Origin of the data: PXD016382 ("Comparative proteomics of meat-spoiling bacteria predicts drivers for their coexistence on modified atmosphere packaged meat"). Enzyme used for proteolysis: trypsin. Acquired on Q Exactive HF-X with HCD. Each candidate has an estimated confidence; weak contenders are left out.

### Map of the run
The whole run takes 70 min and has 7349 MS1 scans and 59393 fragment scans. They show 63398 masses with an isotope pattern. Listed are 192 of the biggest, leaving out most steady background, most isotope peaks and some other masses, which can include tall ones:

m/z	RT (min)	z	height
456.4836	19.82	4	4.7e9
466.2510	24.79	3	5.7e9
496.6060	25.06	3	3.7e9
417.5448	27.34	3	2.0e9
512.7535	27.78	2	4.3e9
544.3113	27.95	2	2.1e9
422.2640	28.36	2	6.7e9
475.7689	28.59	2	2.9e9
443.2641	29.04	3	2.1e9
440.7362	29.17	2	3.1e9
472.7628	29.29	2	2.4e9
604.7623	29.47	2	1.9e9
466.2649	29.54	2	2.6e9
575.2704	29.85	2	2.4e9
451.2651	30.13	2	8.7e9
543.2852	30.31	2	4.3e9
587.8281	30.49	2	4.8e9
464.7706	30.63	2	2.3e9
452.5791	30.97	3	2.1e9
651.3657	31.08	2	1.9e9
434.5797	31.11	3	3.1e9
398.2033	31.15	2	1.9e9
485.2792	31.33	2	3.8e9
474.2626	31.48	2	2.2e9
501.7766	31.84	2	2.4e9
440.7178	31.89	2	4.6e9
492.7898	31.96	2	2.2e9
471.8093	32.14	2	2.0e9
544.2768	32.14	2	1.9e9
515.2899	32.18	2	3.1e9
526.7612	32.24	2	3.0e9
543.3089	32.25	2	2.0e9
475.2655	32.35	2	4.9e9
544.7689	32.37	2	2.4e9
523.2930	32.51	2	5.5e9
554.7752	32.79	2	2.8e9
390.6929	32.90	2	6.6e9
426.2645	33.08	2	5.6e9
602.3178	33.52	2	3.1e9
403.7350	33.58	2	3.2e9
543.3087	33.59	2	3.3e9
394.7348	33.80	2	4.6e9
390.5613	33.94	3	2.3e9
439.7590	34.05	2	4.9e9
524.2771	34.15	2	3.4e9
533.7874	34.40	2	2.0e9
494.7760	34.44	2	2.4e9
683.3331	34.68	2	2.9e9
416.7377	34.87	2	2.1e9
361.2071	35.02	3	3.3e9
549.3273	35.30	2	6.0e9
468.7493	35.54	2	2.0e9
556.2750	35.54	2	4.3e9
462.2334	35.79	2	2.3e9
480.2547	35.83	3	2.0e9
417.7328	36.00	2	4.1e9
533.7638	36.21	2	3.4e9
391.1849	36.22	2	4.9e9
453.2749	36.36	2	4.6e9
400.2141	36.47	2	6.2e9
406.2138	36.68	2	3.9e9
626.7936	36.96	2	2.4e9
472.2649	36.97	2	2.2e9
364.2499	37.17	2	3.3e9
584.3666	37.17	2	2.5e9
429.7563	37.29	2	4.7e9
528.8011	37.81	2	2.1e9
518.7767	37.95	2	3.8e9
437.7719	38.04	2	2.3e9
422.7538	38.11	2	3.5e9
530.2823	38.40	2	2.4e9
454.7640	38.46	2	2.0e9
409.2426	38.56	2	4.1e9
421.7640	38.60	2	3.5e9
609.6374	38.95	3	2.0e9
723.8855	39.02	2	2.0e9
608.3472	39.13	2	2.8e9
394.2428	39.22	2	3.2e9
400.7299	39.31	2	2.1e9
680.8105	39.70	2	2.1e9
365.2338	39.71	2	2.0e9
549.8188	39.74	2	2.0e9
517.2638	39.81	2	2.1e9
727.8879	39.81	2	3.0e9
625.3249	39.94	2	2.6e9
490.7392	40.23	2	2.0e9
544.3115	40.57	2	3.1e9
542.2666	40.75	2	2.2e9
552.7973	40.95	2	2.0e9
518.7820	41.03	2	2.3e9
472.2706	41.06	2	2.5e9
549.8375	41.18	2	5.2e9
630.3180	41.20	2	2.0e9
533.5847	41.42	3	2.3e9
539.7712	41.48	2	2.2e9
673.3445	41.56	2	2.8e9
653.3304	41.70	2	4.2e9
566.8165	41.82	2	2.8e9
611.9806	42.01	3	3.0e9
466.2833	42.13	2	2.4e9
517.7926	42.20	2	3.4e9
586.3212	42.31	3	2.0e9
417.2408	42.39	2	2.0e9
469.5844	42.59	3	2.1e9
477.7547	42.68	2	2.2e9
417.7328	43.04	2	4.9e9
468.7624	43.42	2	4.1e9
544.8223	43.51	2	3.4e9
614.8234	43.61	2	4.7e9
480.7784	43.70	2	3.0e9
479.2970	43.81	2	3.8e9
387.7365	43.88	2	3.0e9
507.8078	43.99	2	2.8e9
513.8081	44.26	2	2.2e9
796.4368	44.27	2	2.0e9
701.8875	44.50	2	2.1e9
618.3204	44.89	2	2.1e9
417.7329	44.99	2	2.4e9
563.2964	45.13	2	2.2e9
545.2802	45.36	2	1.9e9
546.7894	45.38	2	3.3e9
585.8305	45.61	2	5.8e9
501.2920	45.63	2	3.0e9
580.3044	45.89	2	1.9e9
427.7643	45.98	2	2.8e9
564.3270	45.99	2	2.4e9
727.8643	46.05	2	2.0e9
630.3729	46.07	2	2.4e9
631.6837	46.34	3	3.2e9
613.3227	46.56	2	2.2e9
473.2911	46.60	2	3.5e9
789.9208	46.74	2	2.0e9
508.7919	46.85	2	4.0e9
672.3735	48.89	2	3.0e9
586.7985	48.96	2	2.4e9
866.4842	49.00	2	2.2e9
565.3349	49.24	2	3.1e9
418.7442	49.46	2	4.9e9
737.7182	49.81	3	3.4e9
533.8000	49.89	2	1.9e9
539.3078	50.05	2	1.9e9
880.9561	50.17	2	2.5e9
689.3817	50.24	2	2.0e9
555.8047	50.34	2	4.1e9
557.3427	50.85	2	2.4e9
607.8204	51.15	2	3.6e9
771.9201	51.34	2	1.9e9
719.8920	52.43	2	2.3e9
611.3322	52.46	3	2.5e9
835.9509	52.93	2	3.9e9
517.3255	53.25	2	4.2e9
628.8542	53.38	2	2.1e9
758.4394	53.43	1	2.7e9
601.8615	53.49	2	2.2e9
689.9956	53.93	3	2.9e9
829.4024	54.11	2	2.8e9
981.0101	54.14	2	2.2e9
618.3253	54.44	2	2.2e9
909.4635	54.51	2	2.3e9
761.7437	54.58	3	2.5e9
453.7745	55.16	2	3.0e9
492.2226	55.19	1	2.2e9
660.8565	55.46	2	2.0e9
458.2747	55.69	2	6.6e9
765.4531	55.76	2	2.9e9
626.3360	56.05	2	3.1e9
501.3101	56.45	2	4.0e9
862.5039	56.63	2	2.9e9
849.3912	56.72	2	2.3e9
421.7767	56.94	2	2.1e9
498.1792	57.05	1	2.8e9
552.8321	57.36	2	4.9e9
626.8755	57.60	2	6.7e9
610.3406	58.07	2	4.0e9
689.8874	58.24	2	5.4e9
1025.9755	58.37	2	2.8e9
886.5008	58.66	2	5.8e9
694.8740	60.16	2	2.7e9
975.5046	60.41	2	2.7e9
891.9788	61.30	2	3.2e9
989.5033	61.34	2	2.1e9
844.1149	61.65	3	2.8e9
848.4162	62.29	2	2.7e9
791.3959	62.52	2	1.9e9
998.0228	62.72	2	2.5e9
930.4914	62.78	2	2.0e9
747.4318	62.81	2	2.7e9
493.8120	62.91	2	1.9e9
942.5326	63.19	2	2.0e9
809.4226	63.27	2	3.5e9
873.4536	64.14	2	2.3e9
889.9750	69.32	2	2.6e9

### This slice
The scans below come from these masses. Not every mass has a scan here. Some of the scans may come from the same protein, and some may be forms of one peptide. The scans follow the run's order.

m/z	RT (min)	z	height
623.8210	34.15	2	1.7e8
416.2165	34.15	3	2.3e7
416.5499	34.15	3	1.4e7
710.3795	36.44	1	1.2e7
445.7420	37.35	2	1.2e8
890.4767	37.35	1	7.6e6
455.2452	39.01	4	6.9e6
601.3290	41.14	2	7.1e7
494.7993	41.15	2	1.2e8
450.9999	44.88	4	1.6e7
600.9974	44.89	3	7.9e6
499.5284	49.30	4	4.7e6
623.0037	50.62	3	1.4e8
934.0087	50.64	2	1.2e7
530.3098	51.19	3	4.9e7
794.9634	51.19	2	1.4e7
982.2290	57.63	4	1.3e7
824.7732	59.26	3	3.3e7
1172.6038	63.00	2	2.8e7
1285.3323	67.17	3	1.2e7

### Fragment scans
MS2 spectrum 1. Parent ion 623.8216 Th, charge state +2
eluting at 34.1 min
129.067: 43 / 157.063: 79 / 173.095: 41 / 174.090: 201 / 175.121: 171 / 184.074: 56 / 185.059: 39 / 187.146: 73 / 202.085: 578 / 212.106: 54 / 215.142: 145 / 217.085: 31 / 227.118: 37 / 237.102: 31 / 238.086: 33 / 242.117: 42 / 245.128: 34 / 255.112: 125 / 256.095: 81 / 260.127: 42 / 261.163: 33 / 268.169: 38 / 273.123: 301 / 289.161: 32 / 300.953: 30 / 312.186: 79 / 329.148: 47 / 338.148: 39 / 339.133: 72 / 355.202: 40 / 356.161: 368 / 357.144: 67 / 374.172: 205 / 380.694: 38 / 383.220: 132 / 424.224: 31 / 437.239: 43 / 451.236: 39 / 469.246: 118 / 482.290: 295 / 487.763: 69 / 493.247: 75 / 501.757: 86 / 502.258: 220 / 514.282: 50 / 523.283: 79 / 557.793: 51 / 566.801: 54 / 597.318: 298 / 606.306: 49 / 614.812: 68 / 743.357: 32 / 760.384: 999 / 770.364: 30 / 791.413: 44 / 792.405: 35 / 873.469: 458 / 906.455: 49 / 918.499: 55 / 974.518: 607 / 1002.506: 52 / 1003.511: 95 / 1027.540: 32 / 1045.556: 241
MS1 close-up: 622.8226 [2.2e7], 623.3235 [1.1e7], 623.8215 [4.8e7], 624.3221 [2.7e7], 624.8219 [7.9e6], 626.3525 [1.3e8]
Matched peaks:
y(1): 175.121
y(3): 383.220
y(4): 482.290
y(5): 597.318
y(6): 760.384
y(6)²⁺: 380.694
y(7): 873.469
y(7)²⁺: 437.239
y(8): 974.518
y(8)²⁺: 487.763
y(9): 1045.556
y(9)²⁺: 523.283
y(10)²⁺: 566.801
b(2): 202.085
b(3): 273.123
b(4): 374.172
y(6)-NH3: 743.357
y(9)-H2O: 1027.540
y(9)-H2O²⁺: 514.282
y(10)-H2O²⁺: 557.793
b(2)-H2O: 184.074
b(2)-NH3: 185.059
b(3)-H2O: 255.112
b(3)-NH3: 256.095
b(4)-H2O: 356.161
b(4)-NH3: 357.144
b(5)-H2O: 469.246
a(2): 174.090
a(3): 245.128
precursor-H2O²⁺: 614.812
internal AT: 173.095
internal TI-CO: 187.146
internal TI: 215.142
internal SAT-H2O: 242.117
internal SAT: 260.127
First choice: NSATIYDVAHR (99%)
Source protein: Catabolite control protein A (ccpA, A0A9Q3SUY3)

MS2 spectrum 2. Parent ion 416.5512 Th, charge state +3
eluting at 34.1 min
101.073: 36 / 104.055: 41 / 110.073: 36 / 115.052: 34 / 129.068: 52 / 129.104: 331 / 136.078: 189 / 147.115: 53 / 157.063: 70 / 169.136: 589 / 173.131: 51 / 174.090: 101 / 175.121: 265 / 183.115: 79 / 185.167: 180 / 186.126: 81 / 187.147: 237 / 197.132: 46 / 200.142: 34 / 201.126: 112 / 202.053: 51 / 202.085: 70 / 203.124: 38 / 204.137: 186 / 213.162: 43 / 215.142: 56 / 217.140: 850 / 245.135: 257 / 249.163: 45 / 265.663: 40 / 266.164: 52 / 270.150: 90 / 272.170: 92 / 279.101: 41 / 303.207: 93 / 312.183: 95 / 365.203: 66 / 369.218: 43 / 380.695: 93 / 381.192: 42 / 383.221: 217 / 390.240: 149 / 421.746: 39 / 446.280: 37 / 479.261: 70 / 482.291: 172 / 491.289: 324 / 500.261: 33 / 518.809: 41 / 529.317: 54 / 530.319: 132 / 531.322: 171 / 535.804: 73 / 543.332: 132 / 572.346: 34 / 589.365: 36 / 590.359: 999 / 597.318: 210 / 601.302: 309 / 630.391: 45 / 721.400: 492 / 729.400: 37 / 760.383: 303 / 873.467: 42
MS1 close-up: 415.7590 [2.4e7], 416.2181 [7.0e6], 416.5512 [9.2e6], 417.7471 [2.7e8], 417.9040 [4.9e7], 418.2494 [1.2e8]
Matched peaks:
y(1): 175.121
y(2): 312.183
y(3): 383.221
y(4): 482.291
y(5): 597.318
y(6): 760.383
y(6)²⁺: 380.695
y(7): 873.467
b(2): 202.085
a(2): 174.090
imm H: 110.073
imm Y: 136.078
First choice: NSATIYDVAHR with an M+1 precursor (99%)
Source protein: Catabolite control protein A (ccpA, A0A9Q3SUY3)

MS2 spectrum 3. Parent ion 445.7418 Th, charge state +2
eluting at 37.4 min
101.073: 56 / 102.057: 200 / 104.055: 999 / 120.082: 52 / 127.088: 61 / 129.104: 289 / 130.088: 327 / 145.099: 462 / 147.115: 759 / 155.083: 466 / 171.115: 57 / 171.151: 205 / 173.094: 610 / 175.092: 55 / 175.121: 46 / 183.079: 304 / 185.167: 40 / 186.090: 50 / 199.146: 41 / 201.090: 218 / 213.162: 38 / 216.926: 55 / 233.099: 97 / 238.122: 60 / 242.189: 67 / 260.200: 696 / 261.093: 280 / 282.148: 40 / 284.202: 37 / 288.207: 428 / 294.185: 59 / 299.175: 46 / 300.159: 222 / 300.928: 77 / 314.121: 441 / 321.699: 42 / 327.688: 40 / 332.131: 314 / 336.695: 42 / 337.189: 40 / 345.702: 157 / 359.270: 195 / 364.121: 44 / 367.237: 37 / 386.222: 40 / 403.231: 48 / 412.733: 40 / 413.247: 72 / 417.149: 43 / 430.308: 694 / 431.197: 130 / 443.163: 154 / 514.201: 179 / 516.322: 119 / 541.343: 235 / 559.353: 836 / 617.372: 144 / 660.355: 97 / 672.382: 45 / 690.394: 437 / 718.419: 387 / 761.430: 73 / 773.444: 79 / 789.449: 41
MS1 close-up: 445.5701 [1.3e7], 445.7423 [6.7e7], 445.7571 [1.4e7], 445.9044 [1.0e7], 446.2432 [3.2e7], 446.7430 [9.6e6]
Matched peaks:
y(1): 147.115
y(2): 260.200
y(3): 359.270
y(4): 430.308
y(5): 559.353
y(6): 690.394
y(6)²⁺: 345.702
y(7): 761.430
b(2): 201.090
b(3): 332.131
y(1)-H2O: 129.104
y(1)-NH3: 130.088
y(2)-H2O: 242.189
y(5)-H2O: 541.343
y(6)-H2O: 672.382
y(6)-H2O²⁺: 336.695
y(6)-NH3²⁺: 337.189
b(2)-H2O: 183.079
b(3)-H2O: 314.121
b(4)-H2O: 443.163
b(5)-H2O: 514.201
a(1): 102.057
a(2): 173.094
internal AV: 171.115
internal VI-CO: 185.167
internal VI: 213.162
internal ME-CO: 233.099
internal ME: 261.093
internal EAV-H2O: 282.148
internal AVI: 284.202
internal EAV: 300.159
internal EAVI: 413.247
imm M: 104.055
First choice: EAMEAVIK (99%)
Source protein: Catabolite control protein A (ccpA, A0A9Q3SUY3)

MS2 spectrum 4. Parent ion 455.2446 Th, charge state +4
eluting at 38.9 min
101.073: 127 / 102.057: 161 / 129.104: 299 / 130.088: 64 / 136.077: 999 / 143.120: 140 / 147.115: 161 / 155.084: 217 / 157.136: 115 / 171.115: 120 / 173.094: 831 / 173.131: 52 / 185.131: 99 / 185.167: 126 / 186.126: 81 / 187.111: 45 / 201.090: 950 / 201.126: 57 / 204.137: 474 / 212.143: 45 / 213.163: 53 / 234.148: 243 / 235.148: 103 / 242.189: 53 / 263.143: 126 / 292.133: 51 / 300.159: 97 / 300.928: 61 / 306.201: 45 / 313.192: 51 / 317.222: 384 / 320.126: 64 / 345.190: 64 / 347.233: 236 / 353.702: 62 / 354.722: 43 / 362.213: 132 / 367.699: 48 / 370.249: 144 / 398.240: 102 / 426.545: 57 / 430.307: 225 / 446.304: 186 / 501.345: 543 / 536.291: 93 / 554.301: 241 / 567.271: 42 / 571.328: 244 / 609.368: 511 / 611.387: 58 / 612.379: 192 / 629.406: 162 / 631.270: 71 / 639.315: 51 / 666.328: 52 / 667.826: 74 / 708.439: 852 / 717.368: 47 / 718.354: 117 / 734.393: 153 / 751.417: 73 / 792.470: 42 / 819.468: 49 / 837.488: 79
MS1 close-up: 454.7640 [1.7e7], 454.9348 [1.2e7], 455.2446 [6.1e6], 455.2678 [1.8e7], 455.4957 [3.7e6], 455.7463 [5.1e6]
Matched peaks:
y(5): 631.270
y(11)²⁺: 639.315
y(11)³⁺: 426.545
y(12)²⁺: 667.826
y(13)²⁺: 718.354
b(2): 171.115
y(5)-CH4SO: 567.271
a(2): 143.120
imm E: 102.057
First choice: VAIVTGPVEHAIN(deam)GM(ox)HR (25%)
Source protein: Catabolite control protein A (ccpA, A0A9Q3SUY3), if the peptide is right

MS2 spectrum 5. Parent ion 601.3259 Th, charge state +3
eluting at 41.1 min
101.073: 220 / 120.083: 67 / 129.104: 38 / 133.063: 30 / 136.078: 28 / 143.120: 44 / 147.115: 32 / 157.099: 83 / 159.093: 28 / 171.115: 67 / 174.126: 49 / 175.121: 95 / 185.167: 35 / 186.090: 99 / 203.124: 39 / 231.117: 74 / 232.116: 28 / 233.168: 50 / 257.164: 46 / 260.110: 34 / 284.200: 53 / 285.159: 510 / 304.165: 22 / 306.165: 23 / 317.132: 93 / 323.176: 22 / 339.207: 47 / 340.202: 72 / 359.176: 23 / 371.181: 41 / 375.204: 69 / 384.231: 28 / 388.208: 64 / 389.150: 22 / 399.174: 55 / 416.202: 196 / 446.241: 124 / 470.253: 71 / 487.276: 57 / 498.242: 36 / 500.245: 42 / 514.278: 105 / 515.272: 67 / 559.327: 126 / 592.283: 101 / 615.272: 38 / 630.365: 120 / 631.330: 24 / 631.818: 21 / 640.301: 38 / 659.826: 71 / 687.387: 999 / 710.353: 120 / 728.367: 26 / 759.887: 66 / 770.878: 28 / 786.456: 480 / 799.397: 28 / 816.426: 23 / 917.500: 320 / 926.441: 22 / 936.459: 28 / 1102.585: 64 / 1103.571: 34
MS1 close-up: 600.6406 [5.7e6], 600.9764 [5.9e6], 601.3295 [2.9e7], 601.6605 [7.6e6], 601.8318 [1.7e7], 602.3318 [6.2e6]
Matched peaks:
y(1): 175.121
y(4): 500.245
y(5): 615.272
y(7): 799.397
y(8): 936.459
y(12)²⁺: 659.826
y(13)²⁺: 710.353
y(14)²⁺: 759.887
y(15)²⁺: 816.426
b(2): 171.115
b(3): 284.200
a(2): 143.120
First choice: VAIVTGPVEHAIN(deam)GMHR (90%)
Source protein: Catabolite control protein A (ccpA, A0A9Q3SUY3)

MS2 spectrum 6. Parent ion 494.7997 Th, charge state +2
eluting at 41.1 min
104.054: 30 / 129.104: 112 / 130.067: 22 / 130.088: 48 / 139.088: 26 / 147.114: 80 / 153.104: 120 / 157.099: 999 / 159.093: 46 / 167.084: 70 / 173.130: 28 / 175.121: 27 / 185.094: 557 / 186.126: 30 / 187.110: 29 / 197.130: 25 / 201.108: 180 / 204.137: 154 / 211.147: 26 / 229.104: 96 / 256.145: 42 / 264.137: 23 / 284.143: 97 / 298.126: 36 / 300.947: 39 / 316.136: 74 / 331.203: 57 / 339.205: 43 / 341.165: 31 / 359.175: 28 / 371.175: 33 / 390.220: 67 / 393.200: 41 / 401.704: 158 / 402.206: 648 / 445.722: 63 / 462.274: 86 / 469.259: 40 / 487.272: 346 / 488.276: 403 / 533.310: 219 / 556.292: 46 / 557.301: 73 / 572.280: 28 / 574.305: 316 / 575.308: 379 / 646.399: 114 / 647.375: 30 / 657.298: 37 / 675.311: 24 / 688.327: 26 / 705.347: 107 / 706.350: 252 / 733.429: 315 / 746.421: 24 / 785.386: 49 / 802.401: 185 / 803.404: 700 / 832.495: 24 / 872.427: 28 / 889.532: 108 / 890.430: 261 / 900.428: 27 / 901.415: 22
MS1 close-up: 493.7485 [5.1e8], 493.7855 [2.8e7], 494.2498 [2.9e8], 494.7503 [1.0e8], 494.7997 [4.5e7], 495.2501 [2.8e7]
Matched peaks:
y(1): 175.121
y(4): 462.274
y(5): 533.310
y(6): 646.399
y(7): 733.429
y(8): 832.495
y(9): 889.532
b(2): 157.099
b(2)-H2O: 139.088
a(2): 129.104
First choice: VGVSLATVSR (99%)
Source protein: Catabolite control protein A (ccpA, A0A9Q3SUY3)

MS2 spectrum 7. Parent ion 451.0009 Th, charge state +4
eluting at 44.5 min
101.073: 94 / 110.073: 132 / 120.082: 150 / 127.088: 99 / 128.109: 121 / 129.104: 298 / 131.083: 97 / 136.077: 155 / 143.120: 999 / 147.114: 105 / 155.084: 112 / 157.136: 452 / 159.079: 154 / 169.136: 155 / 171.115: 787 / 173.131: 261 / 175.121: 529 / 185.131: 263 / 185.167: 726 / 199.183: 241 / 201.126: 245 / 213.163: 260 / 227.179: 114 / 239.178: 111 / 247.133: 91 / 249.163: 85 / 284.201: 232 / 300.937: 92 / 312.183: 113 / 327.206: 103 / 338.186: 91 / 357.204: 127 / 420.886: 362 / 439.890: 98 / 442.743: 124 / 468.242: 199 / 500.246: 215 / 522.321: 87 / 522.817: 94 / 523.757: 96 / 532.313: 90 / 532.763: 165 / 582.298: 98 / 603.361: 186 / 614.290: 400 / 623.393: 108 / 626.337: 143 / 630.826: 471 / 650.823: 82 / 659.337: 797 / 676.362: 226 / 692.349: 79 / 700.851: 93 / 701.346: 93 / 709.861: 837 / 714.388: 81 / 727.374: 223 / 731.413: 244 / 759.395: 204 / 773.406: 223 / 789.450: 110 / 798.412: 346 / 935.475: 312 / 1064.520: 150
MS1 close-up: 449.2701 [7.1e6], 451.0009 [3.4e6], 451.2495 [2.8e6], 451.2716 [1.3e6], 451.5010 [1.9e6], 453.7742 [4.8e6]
Compared with scan 5, the neutral mass is about 0.98 Da lighter. Shared peaks include scan 5's b(2), b(3), y(1) and y(4). Moved by the same mass, divided by the ion's charge: that scan's y(5) to 614.290, y(7) to 798.412, y(8) to 935.475, y(12)²⁺ to 659.337, y(13)²⁺ to 709.861.
Matched peaks:
y(1): 175.121
y(2): 312.183
y(4): 500.246
y(5): 614.290
y(6): 727.374
y(7): 798.412
y(8): 935.475
y(8)²⁺: 468.242
y(9): 1064.520
y(9)²⁺: 532.763
y(10)²⁺: 582.298
y(11)²⁺: 630.826
y(11)³⁺: 420.886
y(12)²⁺: 659.337
y(12)³⁺: 439.890
y(13)²⁺: 709.861
y(14)²⁺: 759.395
b(2): 171.115
b(3): 284.201
y(9)-H2O²⁺: 523.757
y(12)-NH3²⁺: 650.823
y(13)-H2O²⁺: 700.851
y(13)-NH3²⁺: 701.346
a(2): 143.120
internal GP-CO: 127.088
internal TG-CO: 131.083
internal GP: 155.084
internal AI-CO: 157.136
internal TG: 159.079
internal VT-CO: 173.131
internal AI: 185.131
internal IV-CO: 185.167
internal VT: 201.126
internal IV: 213.163
imm H: 110.073
First choice: VAIVTGPVEHAINGMHR (99%)
Source protein: Catabolite control protein A (ccpA, A0A9Q3SUY3)

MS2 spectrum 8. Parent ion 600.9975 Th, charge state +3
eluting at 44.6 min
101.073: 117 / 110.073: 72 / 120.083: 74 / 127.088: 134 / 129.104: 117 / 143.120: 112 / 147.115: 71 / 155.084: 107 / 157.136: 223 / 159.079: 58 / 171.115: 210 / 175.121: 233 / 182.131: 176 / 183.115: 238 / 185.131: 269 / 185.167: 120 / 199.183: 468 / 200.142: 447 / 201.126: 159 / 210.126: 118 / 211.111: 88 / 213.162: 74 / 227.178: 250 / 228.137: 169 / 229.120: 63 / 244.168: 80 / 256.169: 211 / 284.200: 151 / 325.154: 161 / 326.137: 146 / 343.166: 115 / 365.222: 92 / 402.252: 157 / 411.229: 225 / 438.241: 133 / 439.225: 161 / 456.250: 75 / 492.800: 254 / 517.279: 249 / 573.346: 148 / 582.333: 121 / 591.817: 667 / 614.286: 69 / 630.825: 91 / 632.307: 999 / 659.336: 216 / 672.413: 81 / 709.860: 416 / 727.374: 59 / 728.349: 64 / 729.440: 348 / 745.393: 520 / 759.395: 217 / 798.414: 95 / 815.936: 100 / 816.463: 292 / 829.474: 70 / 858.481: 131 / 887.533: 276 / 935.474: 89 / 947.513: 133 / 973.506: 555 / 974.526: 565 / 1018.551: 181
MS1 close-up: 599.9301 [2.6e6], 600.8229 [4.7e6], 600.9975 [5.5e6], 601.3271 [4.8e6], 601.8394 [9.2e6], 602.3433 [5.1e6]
Same neutral mass as scan 7, at another charge and at about the same time. Recurring here: that scan's y(5), y(6), y(7), y(8), y(11)²⁺, y(12)²⁺, y(13)²⁺ and y(14)²⁺.
Matched peaks:
y(1): 175.121
y(5): 614.286
y(6): 727.374
y(7): 798.414
y(8): 935.474
y(11)²⁺: 630.825
y(12)²⁺: 659.336
y(13)²⁺: 709.860
y(14)²⁺: 759.395
y(15)²⁺: 815.936
b(2): 171.115
b(3): 284.200
a(2): 143.120
imm H: 110.073
First choice: VAIVTGPVEHAINGMHR (99%)
Source protein: Catabolite control protein A (ccpA, A0A9Q3SUY3)

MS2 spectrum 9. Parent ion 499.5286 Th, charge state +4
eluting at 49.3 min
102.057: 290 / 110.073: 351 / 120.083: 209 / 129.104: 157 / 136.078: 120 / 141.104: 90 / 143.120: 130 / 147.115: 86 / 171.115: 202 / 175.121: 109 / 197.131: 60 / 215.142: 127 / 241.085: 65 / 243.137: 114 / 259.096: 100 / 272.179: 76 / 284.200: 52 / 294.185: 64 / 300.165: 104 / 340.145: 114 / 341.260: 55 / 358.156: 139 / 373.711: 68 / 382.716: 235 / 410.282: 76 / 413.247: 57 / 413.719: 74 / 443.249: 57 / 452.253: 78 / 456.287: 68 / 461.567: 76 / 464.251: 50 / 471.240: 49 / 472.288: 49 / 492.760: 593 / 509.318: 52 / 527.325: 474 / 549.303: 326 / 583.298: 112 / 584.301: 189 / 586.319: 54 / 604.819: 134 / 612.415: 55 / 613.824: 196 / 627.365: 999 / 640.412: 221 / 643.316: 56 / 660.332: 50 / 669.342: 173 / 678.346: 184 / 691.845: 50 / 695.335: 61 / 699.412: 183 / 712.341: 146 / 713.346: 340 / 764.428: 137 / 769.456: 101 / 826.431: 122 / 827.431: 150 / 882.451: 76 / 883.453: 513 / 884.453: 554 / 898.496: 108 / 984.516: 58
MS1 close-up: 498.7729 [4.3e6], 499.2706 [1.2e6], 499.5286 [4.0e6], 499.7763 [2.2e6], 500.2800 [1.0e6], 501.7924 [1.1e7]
Matched peaks:
y(1): 175.121
y(6): 627.365
y(7): 764.428
y(7)²⁺: 382.716
y(8)²⁺: 464.251
y(9): 984.516
y(9)²⁺: 492.760
y(10)²⁺: 549.303
y(11)²⁺: 613.824
y(12)²⁺: 678.346
b(3): 341.260
b(4): 456.287
b(5): 527.325
b(6): 640.412
b(7): 769.456
b(8): 898.496
y(11)-H2O²⁺: 604.819
y(12)-H2O²⁺: 669.342
b(5)-H2O: 509.318
a(6): 612.415
internal IE-CO: 215.142
internal EE-H2O: 241.085
internal IE: 243.137
internal EE: 259.096
internal GYH: 358.156
internal LGYH: 471.240
imm E: 102.057
imm H: 110.073
imm Y: 136.078
First choice: KVLDAIEELGYHPNAVAR (99%)
Source protein: Catabolite control protein A (ccpA, A0A9Q3SUY3)
Probably mixed in: LGIEMGTFK [z=2] - y(1) 147.115, b(2) 171.115, b(3) 284.200, y(2) 294.185, b(4) 413.247, y(4) 452.253, y(5) 583.298, y(6) 712.341, y(8) 882.451

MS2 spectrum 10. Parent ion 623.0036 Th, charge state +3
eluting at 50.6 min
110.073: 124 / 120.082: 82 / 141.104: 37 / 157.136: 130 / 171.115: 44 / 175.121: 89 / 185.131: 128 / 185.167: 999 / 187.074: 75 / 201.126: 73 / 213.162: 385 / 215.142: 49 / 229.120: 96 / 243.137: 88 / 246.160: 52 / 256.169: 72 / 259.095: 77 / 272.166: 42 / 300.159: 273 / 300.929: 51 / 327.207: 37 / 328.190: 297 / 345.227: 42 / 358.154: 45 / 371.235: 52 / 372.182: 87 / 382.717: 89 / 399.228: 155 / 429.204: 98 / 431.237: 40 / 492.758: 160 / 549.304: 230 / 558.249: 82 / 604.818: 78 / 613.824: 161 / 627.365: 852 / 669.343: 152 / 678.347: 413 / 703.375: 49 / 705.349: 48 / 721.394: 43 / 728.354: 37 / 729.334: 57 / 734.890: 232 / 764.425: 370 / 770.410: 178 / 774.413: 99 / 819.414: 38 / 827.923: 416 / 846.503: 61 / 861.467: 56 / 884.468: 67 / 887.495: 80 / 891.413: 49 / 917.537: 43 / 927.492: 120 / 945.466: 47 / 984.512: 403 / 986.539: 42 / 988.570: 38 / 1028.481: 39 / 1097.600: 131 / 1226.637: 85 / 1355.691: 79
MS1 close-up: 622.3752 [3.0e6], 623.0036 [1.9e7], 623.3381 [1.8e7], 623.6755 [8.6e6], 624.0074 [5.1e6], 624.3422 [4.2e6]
Compared with scan 9, this peptide measures about 128.10 Da lighter. The peaks in common include scan 9's y(6), y(7), y(7)²⁺, y(9), y(9)²⁺, y(10)²⁺, y(11)²⁺ and y(12)²⁺. Moved by the same mass: scan 9's b(3) to 213.162 (b(2) here), b(4) to 328.190 (b(3) here), b(5) to 399.228 (b(4) here).
Matched peaks:
y(1): 175.121
y(2): 246.160
y(3): 345.227
y(6): 627.365
y(7): 764.425
y(7)²⁺: 382.717
y(8): 927.492
y(9): 984.512
y(9)²⁺: 492.758
y(10): 1097.600
y(10)²⁺: 549.304
y(11): 1226.637
y(11)²⁺: 613.824
y(12): 1355.691
y(12)²⁺: 678.347
y(13)²⁺: 734.890
y(14)²⁺: 770.410
y(15)²⁺: 827.923
y(16)²⁺: 884.468
b(2): 213.162
b(3): 328.190
b(4): 399.228
b(12)²⁺: 669.343
y(11)-H2O²⁺: 604.818
y(15)-NH3²⁺: 819.414
a(2): 185.167
a(4): 371.235
internal LG: 171.115
internal DA: 187.074
internal LD-CO: 201.126
internal IE-CO: 215.142
internal LD: 229.120
internal IE: 243.137
internal EE: 259.095
internal LDA: 300.159
internal GYH: 358.154
internal IEE: 372.182
internal DAIE: 429.204
imm H: 110.073
First choice: VLDAIEELGYHPNAVAR (99%)
Source protein: Catabolite control protein A (ccpA, A0A9Q3SUY3)
Probably mixed in: ALAAAGLEVTSIK [z=2] - b(2) 185.131, b(3) 256.169, b(4) 327.207, y(8) 846.503, y(9) 917.537

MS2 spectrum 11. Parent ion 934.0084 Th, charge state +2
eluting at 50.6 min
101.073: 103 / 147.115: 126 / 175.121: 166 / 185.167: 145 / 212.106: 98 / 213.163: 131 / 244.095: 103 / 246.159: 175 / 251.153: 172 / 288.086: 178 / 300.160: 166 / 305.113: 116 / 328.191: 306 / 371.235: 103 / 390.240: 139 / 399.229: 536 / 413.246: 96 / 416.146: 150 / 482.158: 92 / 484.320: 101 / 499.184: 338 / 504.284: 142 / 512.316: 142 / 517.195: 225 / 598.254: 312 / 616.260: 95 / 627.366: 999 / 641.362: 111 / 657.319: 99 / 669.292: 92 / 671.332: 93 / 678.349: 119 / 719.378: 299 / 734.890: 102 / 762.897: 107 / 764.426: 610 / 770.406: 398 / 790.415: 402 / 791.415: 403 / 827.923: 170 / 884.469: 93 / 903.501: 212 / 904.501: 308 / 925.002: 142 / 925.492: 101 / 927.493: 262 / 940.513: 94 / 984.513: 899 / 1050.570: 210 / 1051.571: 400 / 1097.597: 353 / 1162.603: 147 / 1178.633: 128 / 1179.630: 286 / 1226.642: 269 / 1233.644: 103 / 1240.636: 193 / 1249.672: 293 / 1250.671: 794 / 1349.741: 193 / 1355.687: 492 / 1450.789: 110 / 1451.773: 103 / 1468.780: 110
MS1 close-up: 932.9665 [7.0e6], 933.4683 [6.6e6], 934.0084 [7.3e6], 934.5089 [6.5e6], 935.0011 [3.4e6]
The same neutral mass as scan 10, in a different charge state and at about the same time. The peaks in common include scan 10's y(9), y(10), y(11), y(12), y(12)²⁺, y(13)²⁺, y(15)²⁺ and y(16)²⁺.
Matched peaks:
y(1): 175.121
y(2): 246.159
y(6): 627.366
y(7): 764.426
y(8): 927.493
y(9): 984.513
y(10): 1097.597
y(11): 1226.642
y(12): 1355.687
y(12)²⁺: 678.349
y(13): 1468.780
y(13)²⁺: 734.890
y(15)²⁺: 827.923
y(16)²⁺: 884.469
b(2): 213.163
b(3): 328.191
b(4): 399.229
b(5): 512.316
b(6): 641.362
b(7): 770.406
b(9): 940.513
b(11): 1240.636
a(2): 185.167
a(4): 371.235
a(5): 484.320
precursor-H2O²⁺: 925.002
precursor-NH3²⁺: 925.492
internal PN: 212.106
internal LDA: 300.160
internal LDAI: 413.246
First choice: VLDAIEELGYHPNAVAR (90%)
Source protein: Catabolite control protein A (ccpA, A0A9Q3SUY3)

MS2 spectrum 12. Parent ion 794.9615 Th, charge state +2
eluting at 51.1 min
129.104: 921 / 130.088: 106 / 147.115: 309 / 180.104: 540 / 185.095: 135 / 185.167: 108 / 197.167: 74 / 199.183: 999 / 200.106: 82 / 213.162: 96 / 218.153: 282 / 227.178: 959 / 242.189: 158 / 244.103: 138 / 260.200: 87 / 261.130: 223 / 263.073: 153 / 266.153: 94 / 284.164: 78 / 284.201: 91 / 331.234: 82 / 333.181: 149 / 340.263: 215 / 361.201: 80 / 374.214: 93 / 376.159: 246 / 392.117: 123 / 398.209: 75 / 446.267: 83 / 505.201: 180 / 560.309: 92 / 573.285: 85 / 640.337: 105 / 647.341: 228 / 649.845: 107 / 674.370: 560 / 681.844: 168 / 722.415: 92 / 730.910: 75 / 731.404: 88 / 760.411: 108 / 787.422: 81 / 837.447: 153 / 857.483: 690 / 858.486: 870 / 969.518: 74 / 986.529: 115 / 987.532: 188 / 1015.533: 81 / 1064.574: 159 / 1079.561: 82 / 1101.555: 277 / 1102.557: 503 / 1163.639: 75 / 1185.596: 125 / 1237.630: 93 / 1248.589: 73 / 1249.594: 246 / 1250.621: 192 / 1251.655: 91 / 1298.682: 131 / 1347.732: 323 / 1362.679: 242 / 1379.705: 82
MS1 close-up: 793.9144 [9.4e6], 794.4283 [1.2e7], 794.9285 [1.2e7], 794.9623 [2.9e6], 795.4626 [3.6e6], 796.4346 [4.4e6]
Matched peaks:
y(1): 147.115
y(2): 260.200
y(3): 331.234
y(6): 722.415
y(7): 837.447
y(9): 1064.574
y(10): 1163.639
y(12): 1347.732
y(12)²⁺: 674.370
y(13)²⁺: 730.910
b(2): 242.189
y(1)-H2O: 129.104
y(1)-NH3: 130.088
First choice: KLPSVNIDYVEAIK (99%)
Source protein: Catabolite control protein A (ccpA, A0A9Q3SUY3)

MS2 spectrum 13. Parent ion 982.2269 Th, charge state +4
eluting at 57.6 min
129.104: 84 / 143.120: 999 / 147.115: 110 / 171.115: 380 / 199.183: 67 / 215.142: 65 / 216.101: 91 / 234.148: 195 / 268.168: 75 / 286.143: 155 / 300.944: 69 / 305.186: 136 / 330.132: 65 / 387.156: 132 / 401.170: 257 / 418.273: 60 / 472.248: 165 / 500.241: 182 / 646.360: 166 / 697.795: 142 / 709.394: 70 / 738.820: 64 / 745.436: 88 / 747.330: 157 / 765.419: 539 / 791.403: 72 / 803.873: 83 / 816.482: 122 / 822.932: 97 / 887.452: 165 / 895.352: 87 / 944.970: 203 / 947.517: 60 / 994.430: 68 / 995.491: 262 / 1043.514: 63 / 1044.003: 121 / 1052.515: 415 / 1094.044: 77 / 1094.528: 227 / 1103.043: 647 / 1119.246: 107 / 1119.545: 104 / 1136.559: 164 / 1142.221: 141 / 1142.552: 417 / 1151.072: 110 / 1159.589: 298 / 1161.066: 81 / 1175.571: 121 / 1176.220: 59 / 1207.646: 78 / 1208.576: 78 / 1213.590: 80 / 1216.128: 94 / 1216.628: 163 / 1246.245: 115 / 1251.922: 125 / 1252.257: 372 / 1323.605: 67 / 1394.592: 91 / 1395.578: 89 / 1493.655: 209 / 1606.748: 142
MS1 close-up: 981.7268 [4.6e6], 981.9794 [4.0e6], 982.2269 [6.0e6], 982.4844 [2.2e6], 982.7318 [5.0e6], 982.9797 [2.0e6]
Matched peaks:
y(1): 147.115
y(2): 234.148
y(3): 305.186
y(4): 418.273
y(6): 646.360
y(7): 745.436
y(9): 947.517
y(14)²⁺: 765.419
y(15)²⁺: 822.932
y(16)²⁺: 887.452
y(17)²⁺: 944.970
y(18)²⁺: 995.491
y(19)²⁺: 1052.515
y(20)²⁺: 1103.043
y(21)²⁺: 1159.589
y(22)²⁺: 1216.128
y(30)³⁺: 1142.221
y(32)³⁺: 1213.590
y(33)³⁺: 1251.922
b(2): 171.115
b(3): 286.143
b(4): 401.170
b(5): 500.241
b(12): 1394.592
b(12)²⁺: 697.795
b(13): 1493.655
b(13)²⁺: 747.330
b(14): 1606.748
b(14)²⁺: 803.873
y(1)-H2O: 129.104
y(19)-H2O²⁺: 1043.514
y(19)-NH3²⁺: 1044.003
y(20)-H2O²⁺: 1094.044
y(20)-NH3²⁺: 1094.528
y(21)-NH3²⁺: 1151.072
b(13)-NH3²⁺: 738.820
a(2): 143.120
a(5): 472.248
internal LT: 215.142
internal TN: 216.101
internal DDV: 330.132
y(30)³⁺ iso1: 1142.552
y(22)²⁺ iso1: 1216.628
y(33)³⁺ iso1: 1252.257
First choice: GIDDVANMYHYDVLLTNTDEDPVRETMAVNNLASK with an M+2 precursor (99%)
Source protein: Catabolite control protein A (ccpA, A0A9Q3SUY3)

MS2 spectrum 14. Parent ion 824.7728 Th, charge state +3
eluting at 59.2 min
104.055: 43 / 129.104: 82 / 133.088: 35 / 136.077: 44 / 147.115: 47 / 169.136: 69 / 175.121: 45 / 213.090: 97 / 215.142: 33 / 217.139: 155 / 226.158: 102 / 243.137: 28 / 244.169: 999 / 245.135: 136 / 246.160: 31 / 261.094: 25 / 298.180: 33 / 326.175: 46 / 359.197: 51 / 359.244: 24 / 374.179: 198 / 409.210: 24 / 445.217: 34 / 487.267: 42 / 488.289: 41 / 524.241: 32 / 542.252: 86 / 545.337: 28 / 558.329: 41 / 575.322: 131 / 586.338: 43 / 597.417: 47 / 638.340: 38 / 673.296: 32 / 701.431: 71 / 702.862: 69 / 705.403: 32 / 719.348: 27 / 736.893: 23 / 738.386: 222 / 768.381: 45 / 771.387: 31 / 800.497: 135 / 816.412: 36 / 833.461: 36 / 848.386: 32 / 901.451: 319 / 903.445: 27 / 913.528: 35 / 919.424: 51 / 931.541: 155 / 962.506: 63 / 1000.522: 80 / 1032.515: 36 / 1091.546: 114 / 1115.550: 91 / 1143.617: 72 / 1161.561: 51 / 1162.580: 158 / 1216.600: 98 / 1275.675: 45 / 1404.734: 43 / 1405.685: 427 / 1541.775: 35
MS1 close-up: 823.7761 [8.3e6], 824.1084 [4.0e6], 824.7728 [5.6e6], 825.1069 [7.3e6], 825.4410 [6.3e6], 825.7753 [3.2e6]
Matched peaks:
y(1): 175.121
y(2): 246.160
y(3): 359.244
y(4): 488.289
y(5): 575.322
y(6): 738.386
y(7): 901.451
y(8): 1000.522
y(9): 1115.550
y(10): 1216.600
y(13): 1541.775
y(13)²⁺: 771.387
b(5): 545.337
b(7): 701.431
b(8): 800.497
b(9): 931.541
b(11): 1143.617
b(14)²⁺: 736.893
b(9)-H2O: 913.528
internal PDI: 326.175
internal PDITD: 542.252
imm M: 104.055
imm Y: 136.077
First choice: KTTTIGVVMPDITDVYYSELAR (99%)
Source protein: Catabolite control protein A (ccpA, A0A9Q3SUY3)

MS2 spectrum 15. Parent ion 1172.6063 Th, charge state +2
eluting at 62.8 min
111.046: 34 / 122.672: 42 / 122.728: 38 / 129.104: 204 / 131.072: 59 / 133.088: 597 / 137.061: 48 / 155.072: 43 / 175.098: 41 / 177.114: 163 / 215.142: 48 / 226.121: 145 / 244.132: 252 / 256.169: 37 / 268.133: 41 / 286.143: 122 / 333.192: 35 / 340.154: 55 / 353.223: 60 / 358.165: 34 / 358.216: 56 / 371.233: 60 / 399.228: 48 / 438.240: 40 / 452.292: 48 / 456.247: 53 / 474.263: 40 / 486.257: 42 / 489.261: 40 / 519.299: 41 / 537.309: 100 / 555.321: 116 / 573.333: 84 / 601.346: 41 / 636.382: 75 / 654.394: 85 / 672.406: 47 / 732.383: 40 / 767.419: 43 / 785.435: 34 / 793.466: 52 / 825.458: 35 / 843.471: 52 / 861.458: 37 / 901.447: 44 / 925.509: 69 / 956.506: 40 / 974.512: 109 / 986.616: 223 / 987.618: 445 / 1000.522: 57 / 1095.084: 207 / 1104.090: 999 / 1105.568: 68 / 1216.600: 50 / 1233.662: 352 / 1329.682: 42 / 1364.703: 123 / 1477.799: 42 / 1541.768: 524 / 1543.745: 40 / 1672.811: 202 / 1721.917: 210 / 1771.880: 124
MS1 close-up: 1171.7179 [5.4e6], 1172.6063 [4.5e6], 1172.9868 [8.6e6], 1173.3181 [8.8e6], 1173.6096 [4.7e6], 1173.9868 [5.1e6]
Relative to scan 14, this peptide measures about 128.10 Da lighter. The peaks in common include scan 14's y(7), y(8), y(10) and y(13). Shifted by that mass: scan 14's b(7) to 573.333 (b(6) here), b(8) to 672.406 (b(7) here).
Matched peaks:
y(7): 901.447
y(8): 1000.522
y(10): 1216.600
y(11): 1329.682
y(13): 1541.768
y(14): 1672.811
y(15): 1771.880
b(5): 474.263
b(6): 573.333
b(7): 672.406
b(3)-H2O: 286.143
b(4)-H2O: 399.228
b(5)-H2O: 456.247
b(6)-H2O: 555.321
b(7)-H2O: 654.394
b(8)-H2O: 785.435
internal GVV: 256.169
internal TIGV: 371.233
First choice: TTTIGVVMPDITDVYYSELAR (90%)
Source protein: Catabolite control protein A (ccpA, A0A9Q3SUY3)

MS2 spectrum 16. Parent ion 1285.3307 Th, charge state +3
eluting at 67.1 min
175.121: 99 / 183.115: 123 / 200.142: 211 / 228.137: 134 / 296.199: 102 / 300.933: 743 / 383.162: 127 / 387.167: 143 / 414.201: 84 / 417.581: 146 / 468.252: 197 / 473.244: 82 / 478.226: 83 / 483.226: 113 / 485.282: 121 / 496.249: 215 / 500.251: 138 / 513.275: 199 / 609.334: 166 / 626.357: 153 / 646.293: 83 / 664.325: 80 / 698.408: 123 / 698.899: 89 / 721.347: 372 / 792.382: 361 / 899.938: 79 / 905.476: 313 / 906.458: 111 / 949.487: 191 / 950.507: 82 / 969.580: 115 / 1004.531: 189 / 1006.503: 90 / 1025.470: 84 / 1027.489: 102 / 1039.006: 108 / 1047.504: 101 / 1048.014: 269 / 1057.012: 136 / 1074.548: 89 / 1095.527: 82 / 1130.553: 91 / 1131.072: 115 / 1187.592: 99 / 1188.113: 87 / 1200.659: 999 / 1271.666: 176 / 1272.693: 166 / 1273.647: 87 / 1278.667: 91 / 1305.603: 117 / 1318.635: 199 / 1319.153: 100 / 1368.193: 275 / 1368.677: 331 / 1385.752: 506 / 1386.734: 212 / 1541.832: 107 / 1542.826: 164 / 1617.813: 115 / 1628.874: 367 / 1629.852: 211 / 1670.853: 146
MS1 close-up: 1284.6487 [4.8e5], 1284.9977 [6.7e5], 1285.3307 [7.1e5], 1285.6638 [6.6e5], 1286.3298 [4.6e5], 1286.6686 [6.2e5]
Matched peaks:
y(4): 478.226
y(6): 664.325
y(7): 721.347
y(8): 792.382
y(9): 905.476
y(10): 1004.531
y(12): 1200.659
y(14): 1385.752
y(16): 1541.832
y(17): 1628.874
b(2): 228.137
b(5): 513.275
b(6): 626.357
b(12): 1318.635
b(16)²⁺: 899.938
b(18)²⁺: 1006.503
b(19)²⁺: 1057.012
b(4)-NH3: 383.162
b(5)-NH3: 496.249
b(6)-NH3: 609.334
b(19)-H2O²⁺: 1048.014
b(25)-NH3²⁺: 1319.153
a(2): 200.142
internal PVV: 296.199
y(16) iso1: 1542.826
First choice: QVDGIIFMGN(deam)ELDHEVVNTISGVNAPVVLAGSVDSEK (55%); alternatively QVDGIIFMGNELDHEVVNTISGVNAPVVLAGSVDSEK with an M+1 precursor (25%); alternatively QVDGIIFMGNELDHEVVN(deam)TISGVNAPVVLAGSVDSEK (10%)
A deamidated peptide is hard to tell from a heavier isotope of the unmodified one.
Source protein: Catabolite control protein A (ccpA, A0A9Q3SUY3)

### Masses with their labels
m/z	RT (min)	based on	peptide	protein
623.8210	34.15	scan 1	NSATIYDVAHR	ccpA
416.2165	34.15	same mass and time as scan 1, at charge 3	NSATIYDVAHR	ccpA
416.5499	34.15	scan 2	NSATIYDVAHR with an M+1 precursor	ccpA
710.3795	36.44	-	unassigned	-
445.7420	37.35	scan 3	EAMEAVIK	ccpA
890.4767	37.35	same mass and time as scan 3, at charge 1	EAMEAVIK	ccpA
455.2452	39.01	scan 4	VAIVTGPVEHAIN(deam)GM(ox)HR (only a guess)	ccpA, if the peptide is right
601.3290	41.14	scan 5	VAIVTGPVEHAIN(deam)GMHR	ccpA
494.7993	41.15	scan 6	VGVSLATVSR	ccpA
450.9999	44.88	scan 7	VAIVTGPVEHAINGMHR	ccpA
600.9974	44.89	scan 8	VAIVTGPVEHAINGMHR	ccpA
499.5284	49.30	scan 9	KVLDAIEELGYHPNAVAR	ccpA
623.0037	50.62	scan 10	VLDAIEELGYHPNAVAR	ccpA
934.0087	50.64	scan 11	VLDAIEELGYHPNAVAR	ccpA
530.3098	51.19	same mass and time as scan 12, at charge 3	KLPSVNIDYVEAIK	ccpA
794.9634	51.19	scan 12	KLPSVNIDYVEAIK	ccpA
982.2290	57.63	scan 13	GIDDVANMYHYDVLLTNTDEDPVRETMAVNNLASK with an M+2 precursor	ccpA
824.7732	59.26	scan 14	KTTTIGVVMPDITDVYYSELAR	ccpA
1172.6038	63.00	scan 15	TTTIGVVMPDITDVYYSELAR	ccpA
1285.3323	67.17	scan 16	QVDGIIFMGN(deam)ELDHEVVNTISGVNAPVVLAGSVDSEK (uncertain)	ccpA

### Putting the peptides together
- Scans 1, 2, 3, 5, 6, 7, 8, 9, 10, 11, 12, 13, 14, 15 and 16: 11 peptides of Catabolite control protein A (ccpA, A0A9Q3SUY3). These scans cover residues 5-25, 40-57, 63-178 and 184-200 of its 335 residues. Scan 4 may belong here too.